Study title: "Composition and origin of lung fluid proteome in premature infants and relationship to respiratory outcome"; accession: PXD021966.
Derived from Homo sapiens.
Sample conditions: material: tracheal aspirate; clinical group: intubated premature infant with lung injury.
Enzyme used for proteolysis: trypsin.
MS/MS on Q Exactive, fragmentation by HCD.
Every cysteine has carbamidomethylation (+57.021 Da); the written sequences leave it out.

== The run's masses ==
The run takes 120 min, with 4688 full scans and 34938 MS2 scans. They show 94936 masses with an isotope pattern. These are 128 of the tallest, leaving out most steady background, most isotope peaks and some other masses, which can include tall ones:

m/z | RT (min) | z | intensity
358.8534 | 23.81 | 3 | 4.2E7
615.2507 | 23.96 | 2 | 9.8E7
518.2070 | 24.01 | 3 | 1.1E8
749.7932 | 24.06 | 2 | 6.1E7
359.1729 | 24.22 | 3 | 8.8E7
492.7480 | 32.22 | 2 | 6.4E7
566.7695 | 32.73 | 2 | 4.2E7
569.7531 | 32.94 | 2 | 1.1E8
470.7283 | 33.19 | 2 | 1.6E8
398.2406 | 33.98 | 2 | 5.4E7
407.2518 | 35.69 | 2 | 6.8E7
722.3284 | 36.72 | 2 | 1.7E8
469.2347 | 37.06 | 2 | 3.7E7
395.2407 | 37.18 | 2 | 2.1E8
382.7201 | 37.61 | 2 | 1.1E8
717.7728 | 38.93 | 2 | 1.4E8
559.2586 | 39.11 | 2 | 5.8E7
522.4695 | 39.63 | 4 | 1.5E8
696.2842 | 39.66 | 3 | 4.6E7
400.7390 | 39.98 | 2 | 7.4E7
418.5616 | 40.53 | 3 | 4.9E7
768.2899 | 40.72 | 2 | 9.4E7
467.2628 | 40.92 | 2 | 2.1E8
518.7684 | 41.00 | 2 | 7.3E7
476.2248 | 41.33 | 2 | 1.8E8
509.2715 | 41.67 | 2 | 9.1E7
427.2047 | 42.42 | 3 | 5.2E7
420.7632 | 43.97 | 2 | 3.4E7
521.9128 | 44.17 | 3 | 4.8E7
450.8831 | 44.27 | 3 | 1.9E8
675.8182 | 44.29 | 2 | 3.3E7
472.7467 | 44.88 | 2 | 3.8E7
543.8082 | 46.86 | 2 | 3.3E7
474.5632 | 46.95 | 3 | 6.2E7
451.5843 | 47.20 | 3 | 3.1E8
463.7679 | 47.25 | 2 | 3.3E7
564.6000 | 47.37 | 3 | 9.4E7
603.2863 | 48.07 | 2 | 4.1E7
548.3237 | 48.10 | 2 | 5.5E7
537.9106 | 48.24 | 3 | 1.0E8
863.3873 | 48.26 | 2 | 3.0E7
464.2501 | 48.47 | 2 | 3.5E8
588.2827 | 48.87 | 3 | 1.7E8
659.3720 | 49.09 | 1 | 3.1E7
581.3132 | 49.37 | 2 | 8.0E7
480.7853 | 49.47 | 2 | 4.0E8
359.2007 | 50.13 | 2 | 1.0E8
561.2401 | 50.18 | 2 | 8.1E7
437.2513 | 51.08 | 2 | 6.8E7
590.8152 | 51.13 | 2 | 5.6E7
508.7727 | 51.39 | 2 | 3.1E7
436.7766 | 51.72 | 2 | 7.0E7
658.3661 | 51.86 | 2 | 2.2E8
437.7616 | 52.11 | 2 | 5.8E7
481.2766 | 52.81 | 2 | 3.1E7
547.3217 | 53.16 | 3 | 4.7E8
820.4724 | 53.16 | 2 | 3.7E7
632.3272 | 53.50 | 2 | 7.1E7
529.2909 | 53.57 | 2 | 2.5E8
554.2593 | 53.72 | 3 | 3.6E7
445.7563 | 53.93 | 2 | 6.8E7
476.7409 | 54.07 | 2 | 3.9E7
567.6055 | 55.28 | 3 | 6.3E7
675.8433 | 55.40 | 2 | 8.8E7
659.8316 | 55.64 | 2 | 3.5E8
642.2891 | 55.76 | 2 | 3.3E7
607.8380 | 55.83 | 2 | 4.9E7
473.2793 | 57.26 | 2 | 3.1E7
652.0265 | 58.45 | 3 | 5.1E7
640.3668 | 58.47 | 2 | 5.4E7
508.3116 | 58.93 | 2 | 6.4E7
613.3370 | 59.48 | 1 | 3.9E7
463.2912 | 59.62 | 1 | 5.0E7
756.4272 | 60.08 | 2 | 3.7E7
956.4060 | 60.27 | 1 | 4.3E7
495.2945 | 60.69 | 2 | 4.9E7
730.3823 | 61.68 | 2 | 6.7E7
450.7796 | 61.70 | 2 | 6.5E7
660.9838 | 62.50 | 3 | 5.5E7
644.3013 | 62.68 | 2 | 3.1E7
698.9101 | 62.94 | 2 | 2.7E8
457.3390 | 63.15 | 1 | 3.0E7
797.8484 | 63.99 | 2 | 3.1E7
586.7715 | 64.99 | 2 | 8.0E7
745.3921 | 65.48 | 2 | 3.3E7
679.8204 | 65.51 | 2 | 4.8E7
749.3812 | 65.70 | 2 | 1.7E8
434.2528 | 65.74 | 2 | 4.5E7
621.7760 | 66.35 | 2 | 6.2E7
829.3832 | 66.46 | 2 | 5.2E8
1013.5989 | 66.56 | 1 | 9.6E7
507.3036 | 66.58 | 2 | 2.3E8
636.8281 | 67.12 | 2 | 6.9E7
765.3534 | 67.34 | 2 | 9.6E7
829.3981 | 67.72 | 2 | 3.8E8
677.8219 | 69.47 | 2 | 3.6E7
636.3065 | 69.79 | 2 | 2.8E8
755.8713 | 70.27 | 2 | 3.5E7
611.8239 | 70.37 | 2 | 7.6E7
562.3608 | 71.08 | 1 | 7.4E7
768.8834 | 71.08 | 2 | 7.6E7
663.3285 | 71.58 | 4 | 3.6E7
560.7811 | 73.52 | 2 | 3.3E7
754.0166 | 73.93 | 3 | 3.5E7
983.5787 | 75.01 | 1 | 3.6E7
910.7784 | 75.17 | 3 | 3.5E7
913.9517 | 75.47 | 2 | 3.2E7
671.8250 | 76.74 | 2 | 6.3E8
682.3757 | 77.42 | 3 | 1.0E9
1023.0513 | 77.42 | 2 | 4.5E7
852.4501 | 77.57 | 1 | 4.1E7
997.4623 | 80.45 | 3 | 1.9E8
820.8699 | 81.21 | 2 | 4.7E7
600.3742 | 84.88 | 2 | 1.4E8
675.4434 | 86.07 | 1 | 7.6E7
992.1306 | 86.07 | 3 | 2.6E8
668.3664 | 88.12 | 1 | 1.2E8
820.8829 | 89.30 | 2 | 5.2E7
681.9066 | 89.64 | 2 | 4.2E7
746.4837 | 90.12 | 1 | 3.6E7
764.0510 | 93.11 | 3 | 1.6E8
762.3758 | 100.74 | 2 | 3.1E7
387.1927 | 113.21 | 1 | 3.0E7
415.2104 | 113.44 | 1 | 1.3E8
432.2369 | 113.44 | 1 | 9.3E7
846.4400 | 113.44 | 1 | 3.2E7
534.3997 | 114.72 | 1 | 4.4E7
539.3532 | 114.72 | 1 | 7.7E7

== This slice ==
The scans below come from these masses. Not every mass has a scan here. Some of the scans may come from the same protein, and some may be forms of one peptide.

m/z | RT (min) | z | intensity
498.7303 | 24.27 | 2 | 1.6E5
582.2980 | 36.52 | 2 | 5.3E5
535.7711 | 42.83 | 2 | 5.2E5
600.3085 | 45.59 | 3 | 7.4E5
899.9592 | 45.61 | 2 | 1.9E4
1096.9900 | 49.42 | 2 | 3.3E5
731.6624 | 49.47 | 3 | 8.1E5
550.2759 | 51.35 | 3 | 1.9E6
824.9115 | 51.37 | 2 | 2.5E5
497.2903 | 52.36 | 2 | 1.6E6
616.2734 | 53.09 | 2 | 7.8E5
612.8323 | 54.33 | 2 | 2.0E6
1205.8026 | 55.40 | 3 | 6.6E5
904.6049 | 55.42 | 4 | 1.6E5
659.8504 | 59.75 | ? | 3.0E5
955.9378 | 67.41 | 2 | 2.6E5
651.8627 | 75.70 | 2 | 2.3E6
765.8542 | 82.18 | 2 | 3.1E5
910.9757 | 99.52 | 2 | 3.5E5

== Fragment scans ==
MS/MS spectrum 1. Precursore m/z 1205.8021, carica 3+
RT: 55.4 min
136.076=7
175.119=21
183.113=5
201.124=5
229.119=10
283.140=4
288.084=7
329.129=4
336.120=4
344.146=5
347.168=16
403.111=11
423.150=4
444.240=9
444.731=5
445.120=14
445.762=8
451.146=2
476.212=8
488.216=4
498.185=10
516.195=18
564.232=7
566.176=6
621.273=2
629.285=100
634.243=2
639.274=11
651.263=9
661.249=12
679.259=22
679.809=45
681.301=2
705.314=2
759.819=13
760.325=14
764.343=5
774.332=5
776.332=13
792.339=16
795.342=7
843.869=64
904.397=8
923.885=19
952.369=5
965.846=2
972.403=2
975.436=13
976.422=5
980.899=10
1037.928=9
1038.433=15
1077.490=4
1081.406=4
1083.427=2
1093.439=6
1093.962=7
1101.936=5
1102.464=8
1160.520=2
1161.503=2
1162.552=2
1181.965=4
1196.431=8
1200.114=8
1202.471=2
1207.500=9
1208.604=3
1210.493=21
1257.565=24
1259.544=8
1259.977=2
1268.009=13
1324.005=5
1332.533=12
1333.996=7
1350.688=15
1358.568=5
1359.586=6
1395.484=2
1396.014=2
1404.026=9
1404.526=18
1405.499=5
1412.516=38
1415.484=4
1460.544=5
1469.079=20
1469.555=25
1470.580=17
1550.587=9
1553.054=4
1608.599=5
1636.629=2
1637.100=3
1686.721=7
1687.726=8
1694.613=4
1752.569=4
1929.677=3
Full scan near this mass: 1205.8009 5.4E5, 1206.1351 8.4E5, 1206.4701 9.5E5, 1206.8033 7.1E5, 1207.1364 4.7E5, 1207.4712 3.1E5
Candidates, best first:
- LDDGDYLCEDGCQNNCPACTPGQAQHYEGDR 99%
Source protein: IgGFc-binding protein (FCGBP, Q9Y6R7)
Fragment assignments: 629.29 [y11^2] | 843.87 [y15^2] | 679.81 [y12^2] | 1412.52 [y24^2] | 1257.57 [y11] | 679.26 [b6] | 1210.49 [y21^2] | 175.12 [y1] | 1469.08 [y25^2] | 923.89 [y16^2] | 516.20 [b5] | 1404.53 [y24-NH3^2 isotope] | 347.17 [y3] | 792.34 [b7] | 1038.43 [y18^2 isotope] | 760.33 [y13^2 isotope] | 759.82 [y13^2] | 975.44 [y8] | 1268.01 [y22^2] | 776.33 [y6] | 1332.53 [y23^2] | 661.25 [b6-H2O] | 403.11 [internal DDGD] | 639.27 [y5] | 980.90 [y17^2] | 498.19 [b5-H2O] | 229.12 [b2] | 1404.03 [y24-NH3^2] | 1550.59 [y26^2] | 1037.93 [y18^2] | 651.26 [a6] | 1687.73 [y15 isotope] | 904.40 [y7] | 1196.43 [b10] | 476.21 [y4] | 1200.11 [prec-NH3^3] | 136.08 [imm Y] | 288.08 [internal DDG] | 1686.72 [y15] | 795.34 [y14^2] | 1093.44 [y19-NH3^2] | 952.37 [b8] | 774.33 [b7-H2O] | 1101.94 [y19^2] | 201.12 [a2] | 344.15 [b3] | 1324.01 [y23-NH3^2] | 764.34 [a7] | 1460.54 [y25-NH3^2] | 283.14 [internal PGQ] | 1181.97 [y20^2] | 488.22 [y8^2] | 1081.41 [b9] | 329.13 [internal CPA] | 336.12 [internal GDY] | 1929.68 [b16] | 972.40 [y17-NH3^2] | 1160.52 [y10] | 621.27 [y5-H2O] | 451.15 [internal DGDY] | 1636.63 [y28^2] | 1395.48 [b12-H2O]

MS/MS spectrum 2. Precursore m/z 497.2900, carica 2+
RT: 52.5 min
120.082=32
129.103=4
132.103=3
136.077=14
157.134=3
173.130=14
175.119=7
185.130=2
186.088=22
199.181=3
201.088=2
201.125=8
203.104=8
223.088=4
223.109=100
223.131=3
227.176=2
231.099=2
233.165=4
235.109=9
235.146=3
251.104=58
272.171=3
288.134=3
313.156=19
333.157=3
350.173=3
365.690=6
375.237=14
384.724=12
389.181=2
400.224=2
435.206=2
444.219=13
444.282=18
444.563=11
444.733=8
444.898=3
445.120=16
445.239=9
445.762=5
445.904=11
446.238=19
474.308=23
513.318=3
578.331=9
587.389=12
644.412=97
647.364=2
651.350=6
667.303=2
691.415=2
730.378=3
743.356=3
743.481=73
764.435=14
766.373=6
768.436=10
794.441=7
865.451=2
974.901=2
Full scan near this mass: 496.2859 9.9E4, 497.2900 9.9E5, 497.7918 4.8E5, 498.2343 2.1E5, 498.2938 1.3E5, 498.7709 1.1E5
Candidates, best first:
- SYVGLVTVR 99%
Source protein: IgGFc-binding protein (FCGBP, Q9Y6R7)
Fragment assignments: 223.11 [a2] | 644.41 [y6] | 743.48 [y7] | 251.10 [b2] | 474.31 [y4] | 136.08 [imm Y] | 173.13 [internal VT-CO] | 375.24 [y3] | 587.39 [y5] | 201.13 [internal VT] | 175.12 [y1] | 350.17 [b3] | 389.18 [b4-H2O]

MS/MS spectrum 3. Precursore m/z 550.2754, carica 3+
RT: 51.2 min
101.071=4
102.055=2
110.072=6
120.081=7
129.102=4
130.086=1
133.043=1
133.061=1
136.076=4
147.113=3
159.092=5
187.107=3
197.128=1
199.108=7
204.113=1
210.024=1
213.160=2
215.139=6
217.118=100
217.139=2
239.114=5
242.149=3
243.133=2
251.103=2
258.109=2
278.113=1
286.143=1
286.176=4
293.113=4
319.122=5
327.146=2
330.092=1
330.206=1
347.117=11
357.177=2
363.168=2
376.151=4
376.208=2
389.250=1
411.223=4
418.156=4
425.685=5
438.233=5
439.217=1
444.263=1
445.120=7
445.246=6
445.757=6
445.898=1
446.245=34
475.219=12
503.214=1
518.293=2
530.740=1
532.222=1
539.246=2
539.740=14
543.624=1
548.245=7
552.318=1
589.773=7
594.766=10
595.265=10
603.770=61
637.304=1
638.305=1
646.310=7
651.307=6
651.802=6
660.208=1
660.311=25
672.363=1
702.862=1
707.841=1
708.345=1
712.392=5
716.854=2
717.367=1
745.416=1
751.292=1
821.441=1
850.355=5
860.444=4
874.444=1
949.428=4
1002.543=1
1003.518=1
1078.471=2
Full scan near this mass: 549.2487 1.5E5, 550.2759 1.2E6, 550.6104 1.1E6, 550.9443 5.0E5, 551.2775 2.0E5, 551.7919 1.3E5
Candidates, best first:
- HTTCNHVVEQLLPT 99%
Source protein: IgGFc-binding protein (FCGBP, Q9Y6R7)
Fragment assignments: 217.12 [y2] | 603.77 [b10^2] | 660.31 [b11^2] | 539.74 [b9^2] | 475.22 [b8^2] | 595.27 [b10-H2O^2 isotope] | 594.77 [b10-H2O^2] | 199.11 [y2-H2O] | 651.80 [b11-NH3^2] | 110.07 [imm H] | 651.31 [b11-H2O^2] | 850.36 [b7] | 239.11 [b2] | 425.69 [b7^2] | 376.15 [b6^2] | 949.43 [b8] | 101.07 [imm Q] | 242.15 [internal QL] | 357.18 [internal VEQ] | 518.29 [y9^2] | 1078.47 [b9] | 716.85 [b12^2] | 258.11 [internal EQ] | 102.06 [y1-H2O] | 530.74 [b9-H2O^2] | 708.35 [b12-NH3^2] | 133.04 [imm C(cam)] | 751.29 [b6] | 330.21 [y3]

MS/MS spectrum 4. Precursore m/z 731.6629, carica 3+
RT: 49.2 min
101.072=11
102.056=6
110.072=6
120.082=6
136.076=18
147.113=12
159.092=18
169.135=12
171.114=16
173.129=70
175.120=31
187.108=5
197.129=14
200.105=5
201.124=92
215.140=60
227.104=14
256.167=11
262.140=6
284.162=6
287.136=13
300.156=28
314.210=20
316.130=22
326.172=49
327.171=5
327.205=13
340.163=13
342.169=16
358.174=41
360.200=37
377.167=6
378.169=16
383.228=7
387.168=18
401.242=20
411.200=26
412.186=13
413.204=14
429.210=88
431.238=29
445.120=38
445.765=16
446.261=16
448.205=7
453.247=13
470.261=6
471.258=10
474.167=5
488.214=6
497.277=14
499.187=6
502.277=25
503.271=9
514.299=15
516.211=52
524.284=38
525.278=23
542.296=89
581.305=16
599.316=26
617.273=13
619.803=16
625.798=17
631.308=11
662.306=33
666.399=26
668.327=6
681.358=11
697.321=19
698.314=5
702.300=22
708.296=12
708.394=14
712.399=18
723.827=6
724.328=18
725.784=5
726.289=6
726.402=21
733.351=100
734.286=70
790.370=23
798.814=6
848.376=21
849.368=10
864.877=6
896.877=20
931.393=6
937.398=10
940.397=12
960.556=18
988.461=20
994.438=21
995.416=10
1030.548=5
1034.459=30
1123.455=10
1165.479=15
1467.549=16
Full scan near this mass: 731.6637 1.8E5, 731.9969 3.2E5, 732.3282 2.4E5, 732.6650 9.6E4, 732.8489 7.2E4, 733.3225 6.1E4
Candidates, best first:
- TVLSPVEPSCEGM[+15.9949]QCAAGQR 99%
Source protein: IgGFc-binding protein (FCGBP, Q9Y6R7)
Fragment assignments: 201.12 [b2] | 734.29 [y13^2] | 173.13 [a2] | 326.17 [internal PVE] | 360.20 [y3] | 662.31 [y6] | 175.12 [y1] | 431.24 [y4] | 502.28 [y5] | 790.37 [y7] | 702.30 [y13-CH4SO^2] | 994.44 [y9] | 726.40 [b7] | 896.88 [y16^2] | 401.24 [b4] | 314.21 [b3] | 387.17 [y7-NH3^2] | 413.20 [internal SPVE] | 708.39 [b7-H2O] | 940.40 [y17^2] | 101.07 [imm Q] | 937.40 [y8] | 1123.46 [y10] | 383.23 [b4-H2O] | 864.88 [y16-CH4SO^2] | 798.81 [y14^2] | 726.29 [y13-NH3^2 isotope] | 931.39 [y17-H2O^2] | 102.06 [imm E] | 284.16 [internal SPV] | 725.78 [y13-NH3^2] | 200.11 [internal AAG] | 474.17 [internal EPSC]

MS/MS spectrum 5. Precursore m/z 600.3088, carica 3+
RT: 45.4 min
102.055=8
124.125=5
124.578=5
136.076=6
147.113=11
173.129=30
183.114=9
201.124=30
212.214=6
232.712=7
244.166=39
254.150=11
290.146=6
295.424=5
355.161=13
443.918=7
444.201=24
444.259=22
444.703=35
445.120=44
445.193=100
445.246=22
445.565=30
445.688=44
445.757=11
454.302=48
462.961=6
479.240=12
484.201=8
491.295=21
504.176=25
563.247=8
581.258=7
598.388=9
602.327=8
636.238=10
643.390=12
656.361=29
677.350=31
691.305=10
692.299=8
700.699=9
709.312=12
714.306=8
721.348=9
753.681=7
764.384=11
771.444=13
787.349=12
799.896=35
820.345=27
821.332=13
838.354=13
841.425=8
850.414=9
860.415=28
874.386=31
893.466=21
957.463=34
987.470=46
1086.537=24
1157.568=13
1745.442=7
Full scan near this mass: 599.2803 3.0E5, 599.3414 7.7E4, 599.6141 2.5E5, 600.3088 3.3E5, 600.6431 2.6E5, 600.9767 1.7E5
Candidates, best first:
- VTASSPVAVLSGHSCAQK 99%
Source protein: IgGFc-binding protein (FCGBP, Q9Y6R7)
Fragment assignments: 987.47 [y9] | 244.17 [a3] | 799.90 [y16^2] | 677.35 [y13^2] | 874.39 [y8] | 201.12 [b2] | 173.13 [a2] | 1086.54 [y10] | 1157.57 [y11] | 787.35 [y7] | 764.38 [y15^2] | 254.15 [b3-H2O] | 147.11 [y1] | 183.11 [b2-H2O] | 850.41 [y17^2] | 841.43 [y17-H2O^2]

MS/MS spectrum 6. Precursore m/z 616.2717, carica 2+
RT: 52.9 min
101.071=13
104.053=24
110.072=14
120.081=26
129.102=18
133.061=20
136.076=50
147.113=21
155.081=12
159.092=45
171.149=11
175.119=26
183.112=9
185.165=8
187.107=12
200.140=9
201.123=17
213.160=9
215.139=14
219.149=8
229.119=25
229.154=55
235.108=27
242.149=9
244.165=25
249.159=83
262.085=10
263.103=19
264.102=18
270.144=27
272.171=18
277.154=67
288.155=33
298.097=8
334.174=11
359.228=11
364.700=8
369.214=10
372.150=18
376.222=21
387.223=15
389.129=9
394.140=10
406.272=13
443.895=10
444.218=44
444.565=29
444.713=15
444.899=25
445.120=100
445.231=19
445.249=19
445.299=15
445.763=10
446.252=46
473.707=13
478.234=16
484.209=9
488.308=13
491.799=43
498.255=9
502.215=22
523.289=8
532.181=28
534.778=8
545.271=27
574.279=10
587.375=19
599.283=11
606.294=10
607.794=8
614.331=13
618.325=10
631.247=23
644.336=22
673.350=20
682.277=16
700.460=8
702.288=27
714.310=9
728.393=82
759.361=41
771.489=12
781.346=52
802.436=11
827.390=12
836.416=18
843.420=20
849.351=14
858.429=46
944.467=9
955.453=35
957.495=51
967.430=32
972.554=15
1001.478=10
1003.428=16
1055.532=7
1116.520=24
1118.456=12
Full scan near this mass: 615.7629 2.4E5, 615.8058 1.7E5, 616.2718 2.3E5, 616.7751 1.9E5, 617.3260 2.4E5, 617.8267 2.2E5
Candidates, best first:
- LDGPFAVCHDT 90%
Source protein: IgGFc-binding protein (FCGBP, Q9Y6R7)
Fragment assignments: 532.18 [y4] | 702.29 [y6] | 120.08 [imm F] | 229.12 [b2] | 631.25 [y5] | 502.22 [y9^2] | 372.15 [y3] | 201.12 [a2] | 1003.43 [y9] | 849.35 [y7] | 110.07 [imm H] | 473.71 [y8^2] | 1118.46 [y10]

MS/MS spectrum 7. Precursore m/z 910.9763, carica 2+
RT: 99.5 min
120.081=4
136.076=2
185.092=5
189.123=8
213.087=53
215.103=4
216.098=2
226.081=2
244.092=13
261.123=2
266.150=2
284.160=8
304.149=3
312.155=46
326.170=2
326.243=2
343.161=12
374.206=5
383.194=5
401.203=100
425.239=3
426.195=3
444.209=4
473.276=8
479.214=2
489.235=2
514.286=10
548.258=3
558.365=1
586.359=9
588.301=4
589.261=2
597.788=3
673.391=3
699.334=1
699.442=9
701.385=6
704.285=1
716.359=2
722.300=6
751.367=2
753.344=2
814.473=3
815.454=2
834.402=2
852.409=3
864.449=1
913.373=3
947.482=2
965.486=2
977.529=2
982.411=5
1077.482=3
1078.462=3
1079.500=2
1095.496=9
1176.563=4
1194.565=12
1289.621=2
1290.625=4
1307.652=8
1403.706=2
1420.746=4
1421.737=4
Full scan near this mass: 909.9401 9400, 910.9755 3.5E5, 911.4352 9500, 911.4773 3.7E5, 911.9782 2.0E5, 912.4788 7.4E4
Candidates, best first:
- NEVTYDPYLVLIPDVA 99%
Source protein: IgGFc-binding protein (FCGBP, Q9Y6R7)
Fragment assignments: 401.20 [y4] | 213.09 [internal DP] | 312.16 [internal PDV] | 244.09 [b2] | 1194.57 [b10] | 343.16 [b3] | 514.29 [y5] | 586.36 [internal PYLVL] | 1095.50 [b9] | 699.44 [internal PYLVLI] | 189.12 [y2] | 1307.65 [b11] | 473.28 [internal PYLV] | 722.30 [b6] | 185.09 [internal DP-CO] | 982.41 [b8] | 374.21 [internal PYL] | 383.19 [y4-H2O] | 215.10 [internal DV] | 444.21 [b4] | 1421.74 [b12 isotope] | 1176.56 [b10-H2O] | 1290.63 [b11-NH3] | 1420.75 [b12] | 426.20 [b4-H2O] | 425.24 [internal IPDV] | 1078.46 [b9-NH3] | 1077.48 [b9-H2O] | 304.15 [y3] | 136.08 [imm Y] | 489.24 [internal DPYL] | 261.12 [internal PY] | 1403.71 [b12-NH3] | 216.10 [a2] | 479.21 [internal VTYD] | 589.26 [b5-H2O] | 326.17 [internal IPD] | 326.24 [internal LVL] | 226.08 [b2-H2O] | 704.29 [b6-H2O]

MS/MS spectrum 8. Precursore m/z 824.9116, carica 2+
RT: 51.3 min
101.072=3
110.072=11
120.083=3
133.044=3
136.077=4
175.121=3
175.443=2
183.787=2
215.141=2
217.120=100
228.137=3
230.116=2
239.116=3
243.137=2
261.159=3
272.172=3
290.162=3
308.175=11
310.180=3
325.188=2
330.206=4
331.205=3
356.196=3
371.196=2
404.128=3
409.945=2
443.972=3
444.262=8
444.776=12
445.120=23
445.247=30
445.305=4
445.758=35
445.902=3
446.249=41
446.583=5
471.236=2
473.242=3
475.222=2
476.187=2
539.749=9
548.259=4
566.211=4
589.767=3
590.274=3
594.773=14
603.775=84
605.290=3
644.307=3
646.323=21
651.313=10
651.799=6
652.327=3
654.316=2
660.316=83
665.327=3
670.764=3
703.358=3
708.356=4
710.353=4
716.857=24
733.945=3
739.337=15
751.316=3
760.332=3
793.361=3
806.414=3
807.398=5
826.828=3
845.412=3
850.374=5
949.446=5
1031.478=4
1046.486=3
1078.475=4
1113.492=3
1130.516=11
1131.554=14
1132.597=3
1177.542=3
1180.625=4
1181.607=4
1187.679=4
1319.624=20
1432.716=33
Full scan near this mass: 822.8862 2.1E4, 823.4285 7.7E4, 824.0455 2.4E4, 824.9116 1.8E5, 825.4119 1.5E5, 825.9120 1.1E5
Same neutral mass as scan 3, at another charge and at about the same time. The peaks in common include that scan's b8^2, b9, b9^2, b10^2, b11^2, b12^2, y2 and y3.
Candidates, best first:
- HTTCNHVVEQLLPT 99%
Source protein: IgGFc-binding protein (FCGBP, Q9Y6R7)
Fragment assignments: 217.12 [y2] | 603.78 [b10^2] | 660.32 [b11^2] | 1432.72 [b12] | 716.86 [b12^2] | 646.32 [y11-H2O^2] | 1319.62 [b11] | 594.77 [b10-H2O^2] | 110.07 [imm H] | 651.31 [b11-H2O^2] | 539.75 [b9^2] | 651.80 [b11-NH3^2] | 949.45 [b8] | 850.37 [b7] | 1078.48 [b9] | 330.21 [y3] | 1132.60 [y10-NH3] | 133.04 [imm C(cam)] | 239.12 [b2] | 101.07 [imm Q] | 475.22 [b8^2] | 371.20 [internal EQL]

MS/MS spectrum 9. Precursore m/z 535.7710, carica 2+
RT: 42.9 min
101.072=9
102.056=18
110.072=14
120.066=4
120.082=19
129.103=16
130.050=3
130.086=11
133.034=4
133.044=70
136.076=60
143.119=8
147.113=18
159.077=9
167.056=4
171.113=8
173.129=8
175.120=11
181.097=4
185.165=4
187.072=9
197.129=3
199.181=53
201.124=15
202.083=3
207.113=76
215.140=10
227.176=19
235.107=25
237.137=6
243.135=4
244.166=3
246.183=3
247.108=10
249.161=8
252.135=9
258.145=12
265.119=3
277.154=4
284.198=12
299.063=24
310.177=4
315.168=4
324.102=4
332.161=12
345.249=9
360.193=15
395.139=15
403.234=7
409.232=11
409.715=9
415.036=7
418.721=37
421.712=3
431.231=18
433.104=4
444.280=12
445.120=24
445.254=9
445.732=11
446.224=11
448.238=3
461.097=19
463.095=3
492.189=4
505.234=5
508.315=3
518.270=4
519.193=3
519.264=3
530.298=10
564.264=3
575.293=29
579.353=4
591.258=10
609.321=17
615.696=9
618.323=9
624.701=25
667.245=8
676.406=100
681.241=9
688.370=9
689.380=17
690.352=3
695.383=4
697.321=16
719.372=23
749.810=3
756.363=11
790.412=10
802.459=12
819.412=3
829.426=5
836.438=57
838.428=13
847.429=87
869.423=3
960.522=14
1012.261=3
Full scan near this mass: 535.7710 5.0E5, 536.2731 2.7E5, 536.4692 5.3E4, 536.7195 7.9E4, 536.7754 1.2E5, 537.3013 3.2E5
Candidates, best first:
- AYCPAYVVK 99%
Source protein: IgGFc-binding protein (FCGBP, Q9Y6R7)
Fragment assignments: 676.41 [y6] | 207.11 [a2] | 133.04 [imm C(cam)] | 136.08 [imm Y] | 836.44 [y7] | 418.72 [y7^2] | 235.11 [b2] | 147.11 [y1] | 431.23 [internal PAYV] | 129.10 [y1-H2O] | 395.14 [b3] | 332.16 [internal PAY] | 130.09 [y1-NH3] | 530.30 [internal PAYVV] | 345.25 [y3] | 579.35 [y5] | 492.19 [b4] | 246.18 [y2] | 819.41 [y7-NH3] | 508.32 [y4]

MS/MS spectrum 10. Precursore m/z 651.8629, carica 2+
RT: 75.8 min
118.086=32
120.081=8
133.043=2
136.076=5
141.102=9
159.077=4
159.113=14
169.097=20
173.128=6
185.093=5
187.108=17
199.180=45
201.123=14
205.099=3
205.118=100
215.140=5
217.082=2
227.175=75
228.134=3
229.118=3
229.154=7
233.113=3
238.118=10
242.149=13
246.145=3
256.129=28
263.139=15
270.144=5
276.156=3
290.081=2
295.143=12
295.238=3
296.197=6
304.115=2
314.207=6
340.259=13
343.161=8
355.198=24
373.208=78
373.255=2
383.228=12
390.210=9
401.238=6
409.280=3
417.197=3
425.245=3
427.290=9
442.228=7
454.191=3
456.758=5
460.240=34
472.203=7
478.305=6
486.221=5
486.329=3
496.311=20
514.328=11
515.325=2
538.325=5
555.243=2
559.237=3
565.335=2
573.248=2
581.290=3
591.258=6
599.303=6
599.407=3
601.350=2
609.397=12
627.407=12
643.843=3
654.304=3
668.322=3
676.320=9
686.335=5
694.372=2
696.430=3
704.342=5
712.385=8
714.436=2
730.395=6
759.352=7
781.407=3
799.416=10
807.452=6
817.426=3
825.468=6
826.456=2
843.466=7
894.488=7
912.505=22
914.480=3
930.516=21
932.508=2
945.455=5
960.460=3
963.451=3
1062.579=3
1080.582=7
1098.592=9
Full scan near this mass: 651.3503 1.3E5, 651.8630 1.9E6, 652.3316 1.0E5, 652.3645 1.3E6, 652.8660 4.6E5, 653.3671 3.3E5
Candidates, best first:
- LLISSLSESPASV 99%
Source protein: IgGFc-binding protein (FCGBP, Q9Y6R7)
Fragment assignments: 205.12 [y2] | 373.21 [y4] | 227.18 [b2] | 199.18 [a2] | 460.24 [y5] | 118.09 [y1] | 256.13 [internal SPA] | 355.20 [y4-H2O] | 912.51 [b9-H2O] | 930.52 [b9] | 496.31 [b5-H2O] | 169.10 [internal PA] | 187.11 [y2-H2O] | 201.12 [internal IS] | 340.26 [b3] | 627.41 [b6] | 609.40 [b6-H2O] | 514.33 [b5] | 238.12 [internal SPA-H2O] | 141.10 [internal PA-CO] | 1098.59 [b11] | 427.29 [b4] | 676.32 [y7] | 343.16 [internal SPAS] | 1080.58 [b11-H2O] | 442.23 [y5-H2O] | 173.13 [internal IS-CO] | 401.24 [internal LISS] | 825.47 [b8-H2O] | 314.21 [internal LIS] | 296.20 [internal LIS-H2O] | 945.46 [y10-H2O] | 185.09 [internal SP] | 159.08 [internal AS] | 276.16 [y3] | 486.33 [a5] | 409.28 [b4-H2O] | 963.45 [y10] | 417.20 [internal SLSE] | 696.43 [b7-H2O] | 217.08 [internal SE] | 304.12 [internal SES] | 714.44 [b7]

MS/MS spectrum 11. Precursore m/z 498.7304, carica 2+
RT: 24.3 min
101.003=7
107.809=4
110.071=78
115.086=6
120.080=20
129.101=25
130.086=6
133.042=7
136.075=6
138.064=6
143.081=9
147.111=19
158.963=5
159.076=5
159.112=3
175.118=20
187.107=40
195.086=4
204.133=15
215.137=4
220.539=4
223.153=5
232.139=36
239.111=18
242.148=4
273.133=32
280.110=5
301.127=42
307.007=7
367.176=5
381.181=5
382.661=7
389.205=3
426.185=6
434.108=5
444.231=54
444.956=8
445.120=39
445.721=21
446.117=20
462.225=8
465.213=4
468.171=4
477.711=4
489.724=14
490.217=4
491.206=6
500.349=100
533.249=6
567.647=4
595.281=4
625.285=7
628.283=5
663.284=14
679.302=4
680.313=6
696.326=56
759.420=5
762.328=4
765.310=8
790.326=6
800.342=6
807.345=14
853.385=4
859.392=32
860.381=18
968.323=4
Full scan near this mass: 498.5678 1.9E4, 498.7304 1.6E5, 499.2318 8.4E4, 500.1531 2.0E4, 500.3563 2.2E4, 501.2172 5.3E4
Candidates, best first:
- HYTTFDGR 98%
Source protein: IgGFc-binding protein (FCGBP, Q9Y6R7)
Fragment assignments: 110.07 [imm H] | 696.33 [y6] | 301.13 [b2] | 232.14 [y2] | 273.13 [a2] | 859.39 [y7] | 120.08 [imm F] | 175.12 [y1] | 489.72 [prec-H2O^2] | 765.31 [b6] | 136.08 [imm Y] | 679.30 [y6-NH3] | 490.22 [prec-NH3^2] | 595.28 [y5]

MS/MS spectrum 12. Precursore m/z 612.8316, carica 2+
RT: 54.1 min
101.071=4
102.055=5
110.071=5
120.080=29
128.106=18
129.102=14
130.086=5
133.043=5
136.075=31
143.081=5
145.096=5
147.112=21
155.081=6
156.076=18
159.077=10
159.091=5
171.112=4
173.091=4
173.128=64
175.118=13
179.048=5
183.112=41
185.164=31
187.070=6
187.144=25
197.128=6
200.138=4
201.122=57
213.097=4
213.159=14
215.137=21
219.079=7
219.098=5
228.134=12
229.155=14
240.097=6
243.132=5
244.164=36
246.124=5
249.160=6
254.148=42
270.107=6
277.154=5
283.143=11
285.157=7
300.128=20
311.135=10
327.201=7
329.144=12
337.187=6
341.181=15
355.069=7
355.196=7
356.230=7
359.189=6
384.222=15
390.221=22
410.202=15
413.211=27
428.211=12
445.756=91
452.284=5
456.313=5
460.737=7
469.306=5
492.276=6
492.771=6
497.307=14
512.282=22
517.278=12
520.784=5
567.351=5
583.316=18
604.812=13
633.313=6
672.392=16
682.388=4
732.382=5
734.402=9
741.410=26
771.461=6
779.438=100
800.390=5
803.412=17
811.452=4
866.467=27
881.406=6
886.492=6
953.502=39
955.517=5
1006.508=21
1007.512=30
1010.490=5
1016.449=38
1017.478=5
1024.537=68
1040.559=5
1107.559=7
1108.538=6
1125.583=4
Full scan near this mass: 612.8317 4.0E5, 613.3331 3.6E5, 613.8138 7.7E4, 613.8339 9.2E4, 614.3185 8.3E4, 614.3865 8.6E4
Compared with scan 5, this peptide measures about 574.26 Da lighter. Recurring here: scan 5's b2. Shifted by that mass: that scan's y7 to 213.10 (y2 here), y8 to 300.13 (y3 here), y9 to 413.21 (y4 here), y10 to 512.28 (y5 here), y11 to 583.32 (y6 here).
Candidates, best first:
- VTASSPVAVLSGH 99%
Source protein: IgGFc-binding protein (FCGBP, Q9Y6R7)
Fragment assignments: 779.44 [y8] | 1024.54 [y11] | 173.13 [a2] | 201.12 [b2] | 254.15 [b3-H2O] | 183.11 [b2-H2O] | 953.50 [y10] | 244.16 [a3] | 185.16 [internal VL-CO] | 866.47 [y9] | 413.21 [y4] | 390.22 [y8^2] | 512.28 [y5] | 300.13 [y3] | 583.32 [y6] | 156.08 [y1] | 341.18 [b4-H2O] | 213.16 [internal VL] | 428.21 [b5-H2O] | 159.08 [internal AS] | 355.20 [internal SPVA] | 1107.56 [y12-H2O] | 197.13 [internal PV] | 359.19 [b4] | 155.08 [internal TA-H2O] | 110.07 [imm H] | 145.10 [internal TA-CO] | 1125.58 [y12] | 213.10 [y2] | 173.09 [internal TA] | 171.11 [internal VA] | 682.39 [y7]

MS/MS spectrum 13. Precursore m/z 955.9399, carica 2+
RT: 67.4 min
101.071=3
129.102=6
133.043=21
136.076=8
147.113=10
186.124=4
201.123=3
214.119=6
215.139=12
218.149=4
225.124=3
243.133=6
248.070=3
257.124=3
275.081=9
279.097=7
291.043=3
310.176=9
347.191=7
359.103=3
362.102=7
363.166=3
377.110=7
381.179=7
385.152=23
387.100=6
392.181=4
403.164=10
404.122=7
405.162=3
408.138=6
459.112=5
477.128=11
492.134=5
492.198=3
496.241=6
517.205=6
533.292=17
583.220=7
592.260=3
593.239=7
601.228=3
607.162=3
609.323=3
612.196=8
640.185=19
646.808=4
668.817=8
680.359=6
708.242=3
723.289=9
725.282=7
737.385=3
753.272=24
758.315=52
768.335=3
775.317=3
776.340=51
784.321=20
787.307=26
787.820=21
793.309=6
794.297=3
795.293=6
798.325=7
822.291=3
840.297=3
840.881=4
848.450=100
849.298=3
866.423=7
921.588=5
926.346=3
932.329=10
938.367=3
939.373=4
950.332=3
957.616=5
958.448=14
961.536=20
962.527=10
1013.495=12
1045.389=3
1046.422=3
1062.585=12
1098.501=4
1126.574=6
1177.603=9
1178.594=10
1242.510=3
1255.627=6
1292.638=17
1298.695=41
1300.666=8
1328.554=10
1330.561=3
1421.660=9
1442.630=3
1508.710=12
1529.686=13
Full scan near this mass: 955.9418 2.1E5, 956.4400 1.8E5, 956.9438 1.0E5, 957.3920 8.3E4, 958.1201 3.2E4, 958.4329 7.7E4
Candidates, best first:
- ELCSEDDTLPAFSVEAK 99%
Source protein: IgGFc-binding protein (FCGBP, Q9Y6R7)
Fragment assignments: 848.45 [y8] | 385.15 [b3-H2O] | 133.04 [imm C(cam)] | 961.54 [y9] | 1292.64 [y12] | 533.29 [y5] | 1062.59 [y10] | 1508.71 [y14] | 215.14 [a2] | 147.11 [y1] | 932.33 [b8-H2O] | 403.16 [b3] | 1177.60 [y11] | 1421.66 [y13] | 347.19 [y3] | 377.11 [internal CSE] | 129.10 [y1-H2O] | 680.36 [y6] | 243.13 [b2] | 218.15 [y2] | 601.23 [b5-H2O] | 201.12 [y2-NH3] | 359.10 [internal CSE-H2O] | 950.33 [b8] | 225.12 [b2-H2O] | 849.30 [b7]

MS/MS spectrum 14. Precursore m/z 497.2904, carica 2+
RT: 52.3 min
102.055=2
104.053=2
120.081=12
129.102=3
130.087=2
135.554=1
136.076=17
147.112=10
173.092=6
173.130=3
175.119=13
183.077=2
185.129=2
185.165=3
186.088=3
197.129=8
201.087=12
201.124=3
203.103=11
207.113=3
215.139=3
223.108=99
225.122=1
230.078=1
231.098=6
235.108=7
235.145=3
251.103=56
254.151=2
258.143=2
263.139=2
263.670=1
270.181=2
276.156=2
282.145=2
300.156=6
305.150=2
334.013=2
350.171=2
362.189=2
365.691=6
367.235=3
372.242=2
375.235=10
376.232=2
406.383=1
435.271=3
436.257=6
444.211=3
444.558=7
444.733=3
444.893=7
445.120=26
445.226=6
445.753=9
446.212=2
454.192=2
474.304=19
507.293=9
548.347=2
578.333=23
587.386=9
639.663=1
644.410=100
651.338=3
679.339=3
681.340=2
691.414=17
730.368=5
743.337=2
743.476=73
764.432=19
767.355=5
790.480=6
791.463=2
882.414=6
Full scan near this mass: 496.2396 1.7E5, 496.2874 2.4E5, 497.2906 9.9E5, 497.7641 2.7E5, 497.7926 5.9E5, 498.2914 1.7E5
The same precursor as scan 2 and at about the same time. The peaks in common include that scan's b2, b3, y1, y3, y4, y5, y6 and y7.
Candidates, best first:
- SYVGLVTVR 99%
Source protein: IgGFc-binding protein (FCGBP, Q9Y6R7)
Fragment assignments: 644.41 [y6] | 223.11 [a2] | 743.48 [y7] | 251.10 [b2] | 474.30 [y4] | 136.08 [imm Y] | 175.12 [y1] | 375.24 [y3] | 587.39 [y5] | 201.12 [internal VT] | 235.15 [internal YV-CO] | 173.13 [internal VT-CO] | 270.18 [internal VGL] | 350.17 [b3] | 263.14 [internal YV] | 372.24 [y7^2]

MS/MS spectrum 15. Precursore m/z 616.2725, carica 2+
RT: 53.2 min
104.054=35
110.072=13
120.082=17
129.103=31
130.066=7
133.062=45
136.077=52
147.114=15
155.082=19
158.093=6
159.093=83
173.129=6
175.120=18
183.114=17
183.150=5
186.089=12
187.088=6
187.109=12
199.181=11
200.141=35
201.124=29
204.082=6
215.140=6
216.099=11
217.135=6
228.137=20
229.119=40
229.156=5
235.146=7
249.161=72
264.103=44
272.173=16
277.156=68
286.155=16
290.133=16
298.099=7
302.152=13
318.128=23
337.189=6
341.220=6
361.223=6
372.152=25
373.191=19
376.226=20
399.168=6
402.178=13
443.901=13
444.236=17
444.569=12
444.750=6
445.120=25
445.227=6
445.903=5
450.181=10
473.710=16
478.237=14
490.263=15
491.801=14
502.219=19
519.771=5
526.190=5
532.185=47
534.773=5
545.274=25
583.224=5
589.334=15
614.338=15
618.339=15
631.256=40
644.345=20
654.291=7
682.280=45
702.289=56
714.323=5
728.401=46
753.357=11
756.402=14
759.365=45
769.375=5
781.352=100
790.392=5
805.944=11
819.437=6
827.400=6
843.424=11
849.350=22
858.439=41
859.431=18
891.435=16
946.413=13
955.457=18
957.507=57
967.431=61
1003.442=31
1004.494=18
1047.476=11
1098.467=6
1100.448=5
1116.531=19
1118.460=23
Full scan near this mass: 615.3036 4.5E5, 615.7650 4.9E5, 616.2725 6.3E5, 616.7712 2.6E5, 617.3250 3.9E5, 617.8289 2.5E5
Same precursor as scan 6 and at about the same time. Recurring here: scan 6's y4, y5, y6, y7, y8^2, y9, y9^2 and y10.
Candidates, best first:
- LDGPFAVCHDT 99%
Source protein: IgGFc-binding protein (FCGBP, Q9Y6R7)
Fragment assignments: 702.29 [y6] | 532.19 [y4] | 631.26 [y5] | 229.12 [b2] | 1003.44 [y9] | 201.12 [a2] | 372.15 [y3] | 1118.46 [y10] | 849.35 [y7] | 502.22 [y9^2] | 120.08 [imm F] | 473.71 [y8^2] | 946.41 [y8] | 110.07 [imm H] | 1100.45 [y10-H2O]

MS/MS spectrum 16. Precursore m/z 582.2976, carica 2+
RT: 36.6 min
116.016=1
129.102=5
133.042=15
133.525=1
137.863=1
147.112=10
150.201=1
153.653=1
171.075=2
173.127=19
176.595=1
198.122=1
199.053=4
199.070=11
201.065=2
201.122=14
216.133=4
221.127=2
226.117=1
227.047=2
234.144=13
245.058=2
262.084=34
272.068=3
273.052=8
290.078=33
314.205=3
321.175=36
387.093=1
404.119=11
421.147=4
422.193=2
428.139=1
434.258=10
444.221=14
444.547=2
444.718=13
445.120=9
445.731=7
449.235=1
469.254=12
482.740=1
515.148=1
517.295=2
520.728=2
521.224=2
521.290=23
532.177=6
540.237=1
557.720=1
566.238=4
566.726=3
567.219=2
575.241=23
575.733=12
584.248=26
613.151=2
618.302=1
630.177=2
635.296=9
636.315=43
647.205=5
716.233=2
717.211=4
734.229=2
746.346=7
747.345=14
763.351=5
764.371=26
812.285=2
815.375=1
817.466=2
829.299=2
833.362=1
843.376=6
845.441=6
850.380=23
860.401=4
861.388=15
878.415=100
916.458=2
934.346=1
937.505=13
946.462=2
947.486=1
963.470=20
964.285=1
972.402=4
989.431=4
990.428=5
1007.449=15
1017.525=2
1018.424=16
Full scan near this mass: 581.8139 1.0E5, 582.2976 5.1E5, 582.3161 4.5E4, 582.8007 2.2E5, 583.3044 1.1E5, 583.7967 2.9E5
Candidates, best first:
- SILSQADNTSK 99%
Source protein: IgGFc-binding protein (FCGBP, Q9Y6R7)
Fragment assignments: 850.38 [y8] | 963.47 [y9] | 173.13 [a2] | 201.12 [b2] | 234.14 [y2] | 147.11 [y1] | 635.30 [y6] | 763.35 [y7] | 129.10 [y1-H2O] | 216.13 [y2-H2O] | 314.21 [b3] | 449.24 [y4] | 833.36 [y8-NH3]

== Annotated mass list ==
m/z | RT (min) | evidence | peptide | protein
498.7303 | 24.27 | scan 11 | HYTTFDGR | FCGBP
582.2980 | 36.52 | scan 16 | SILSQADNTSK | FCGBP
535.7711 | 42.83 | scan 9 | AYCPAYVVK | FCGBP
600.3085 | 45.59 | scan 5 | VTASSPVAVLSGHSCAQK | FCGBP
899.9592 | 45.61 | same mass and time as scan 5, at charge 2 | VTASSPVAVLSGHSCAQK | FCGBP
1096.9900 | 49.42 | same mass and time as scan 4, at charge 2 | TVLSPVEPSCEGM[+15.9949]QCAAGQR | FCGBP
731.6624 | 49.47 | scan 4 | TVLSPVEPSCEGM[+15.9949]QCAAGQR | FCGBP
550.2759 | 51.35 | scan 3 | HTTCNHVVEQLLPT | FCGBP
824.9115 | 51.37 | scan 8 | HTTCNHVVEQLLPT | FCGBP
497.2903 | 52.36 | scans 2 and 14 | SYVGLVTVR | FCGBP
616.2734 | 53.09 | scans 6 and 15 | LDGPFAVCHDT | FCGBP
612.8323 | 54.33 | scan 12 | VTASSPVAVLSGH | FCGBP
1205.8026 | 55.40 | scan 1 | LDDGDYLCEDGCQNNCPACTPGQAQHYEGDR | FCGBP
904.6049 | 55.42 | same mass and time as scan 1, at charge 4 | LDDGDYLCEDGCQNNCPACTPGQAQHYEGDR | FCGBP
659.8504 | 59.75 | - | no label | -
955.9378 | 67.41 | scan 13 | ELCSEDDTLPAFSVEAK | FCGBP
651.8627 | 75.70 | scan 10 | LLISSLSESPASV | FCGBP
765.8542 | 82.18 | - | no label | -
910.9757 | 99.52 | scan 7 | NEVTYDPYLVLIPDVA | FCGBP

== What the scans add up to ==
- Scans 1, 2, 3, 4, 5, 6, 7, 8, 9, 10, 11, 12, 13, 14, 15 and 16: 13 peptides of IgGFc-binding protein (FCGBP, Q9Y6R7). These scans cover residues 55-78, 214-245, 325-349, 435-454, 479-486, 500-516, 526-534, 642-672 and 680-690 of its 5405 residues.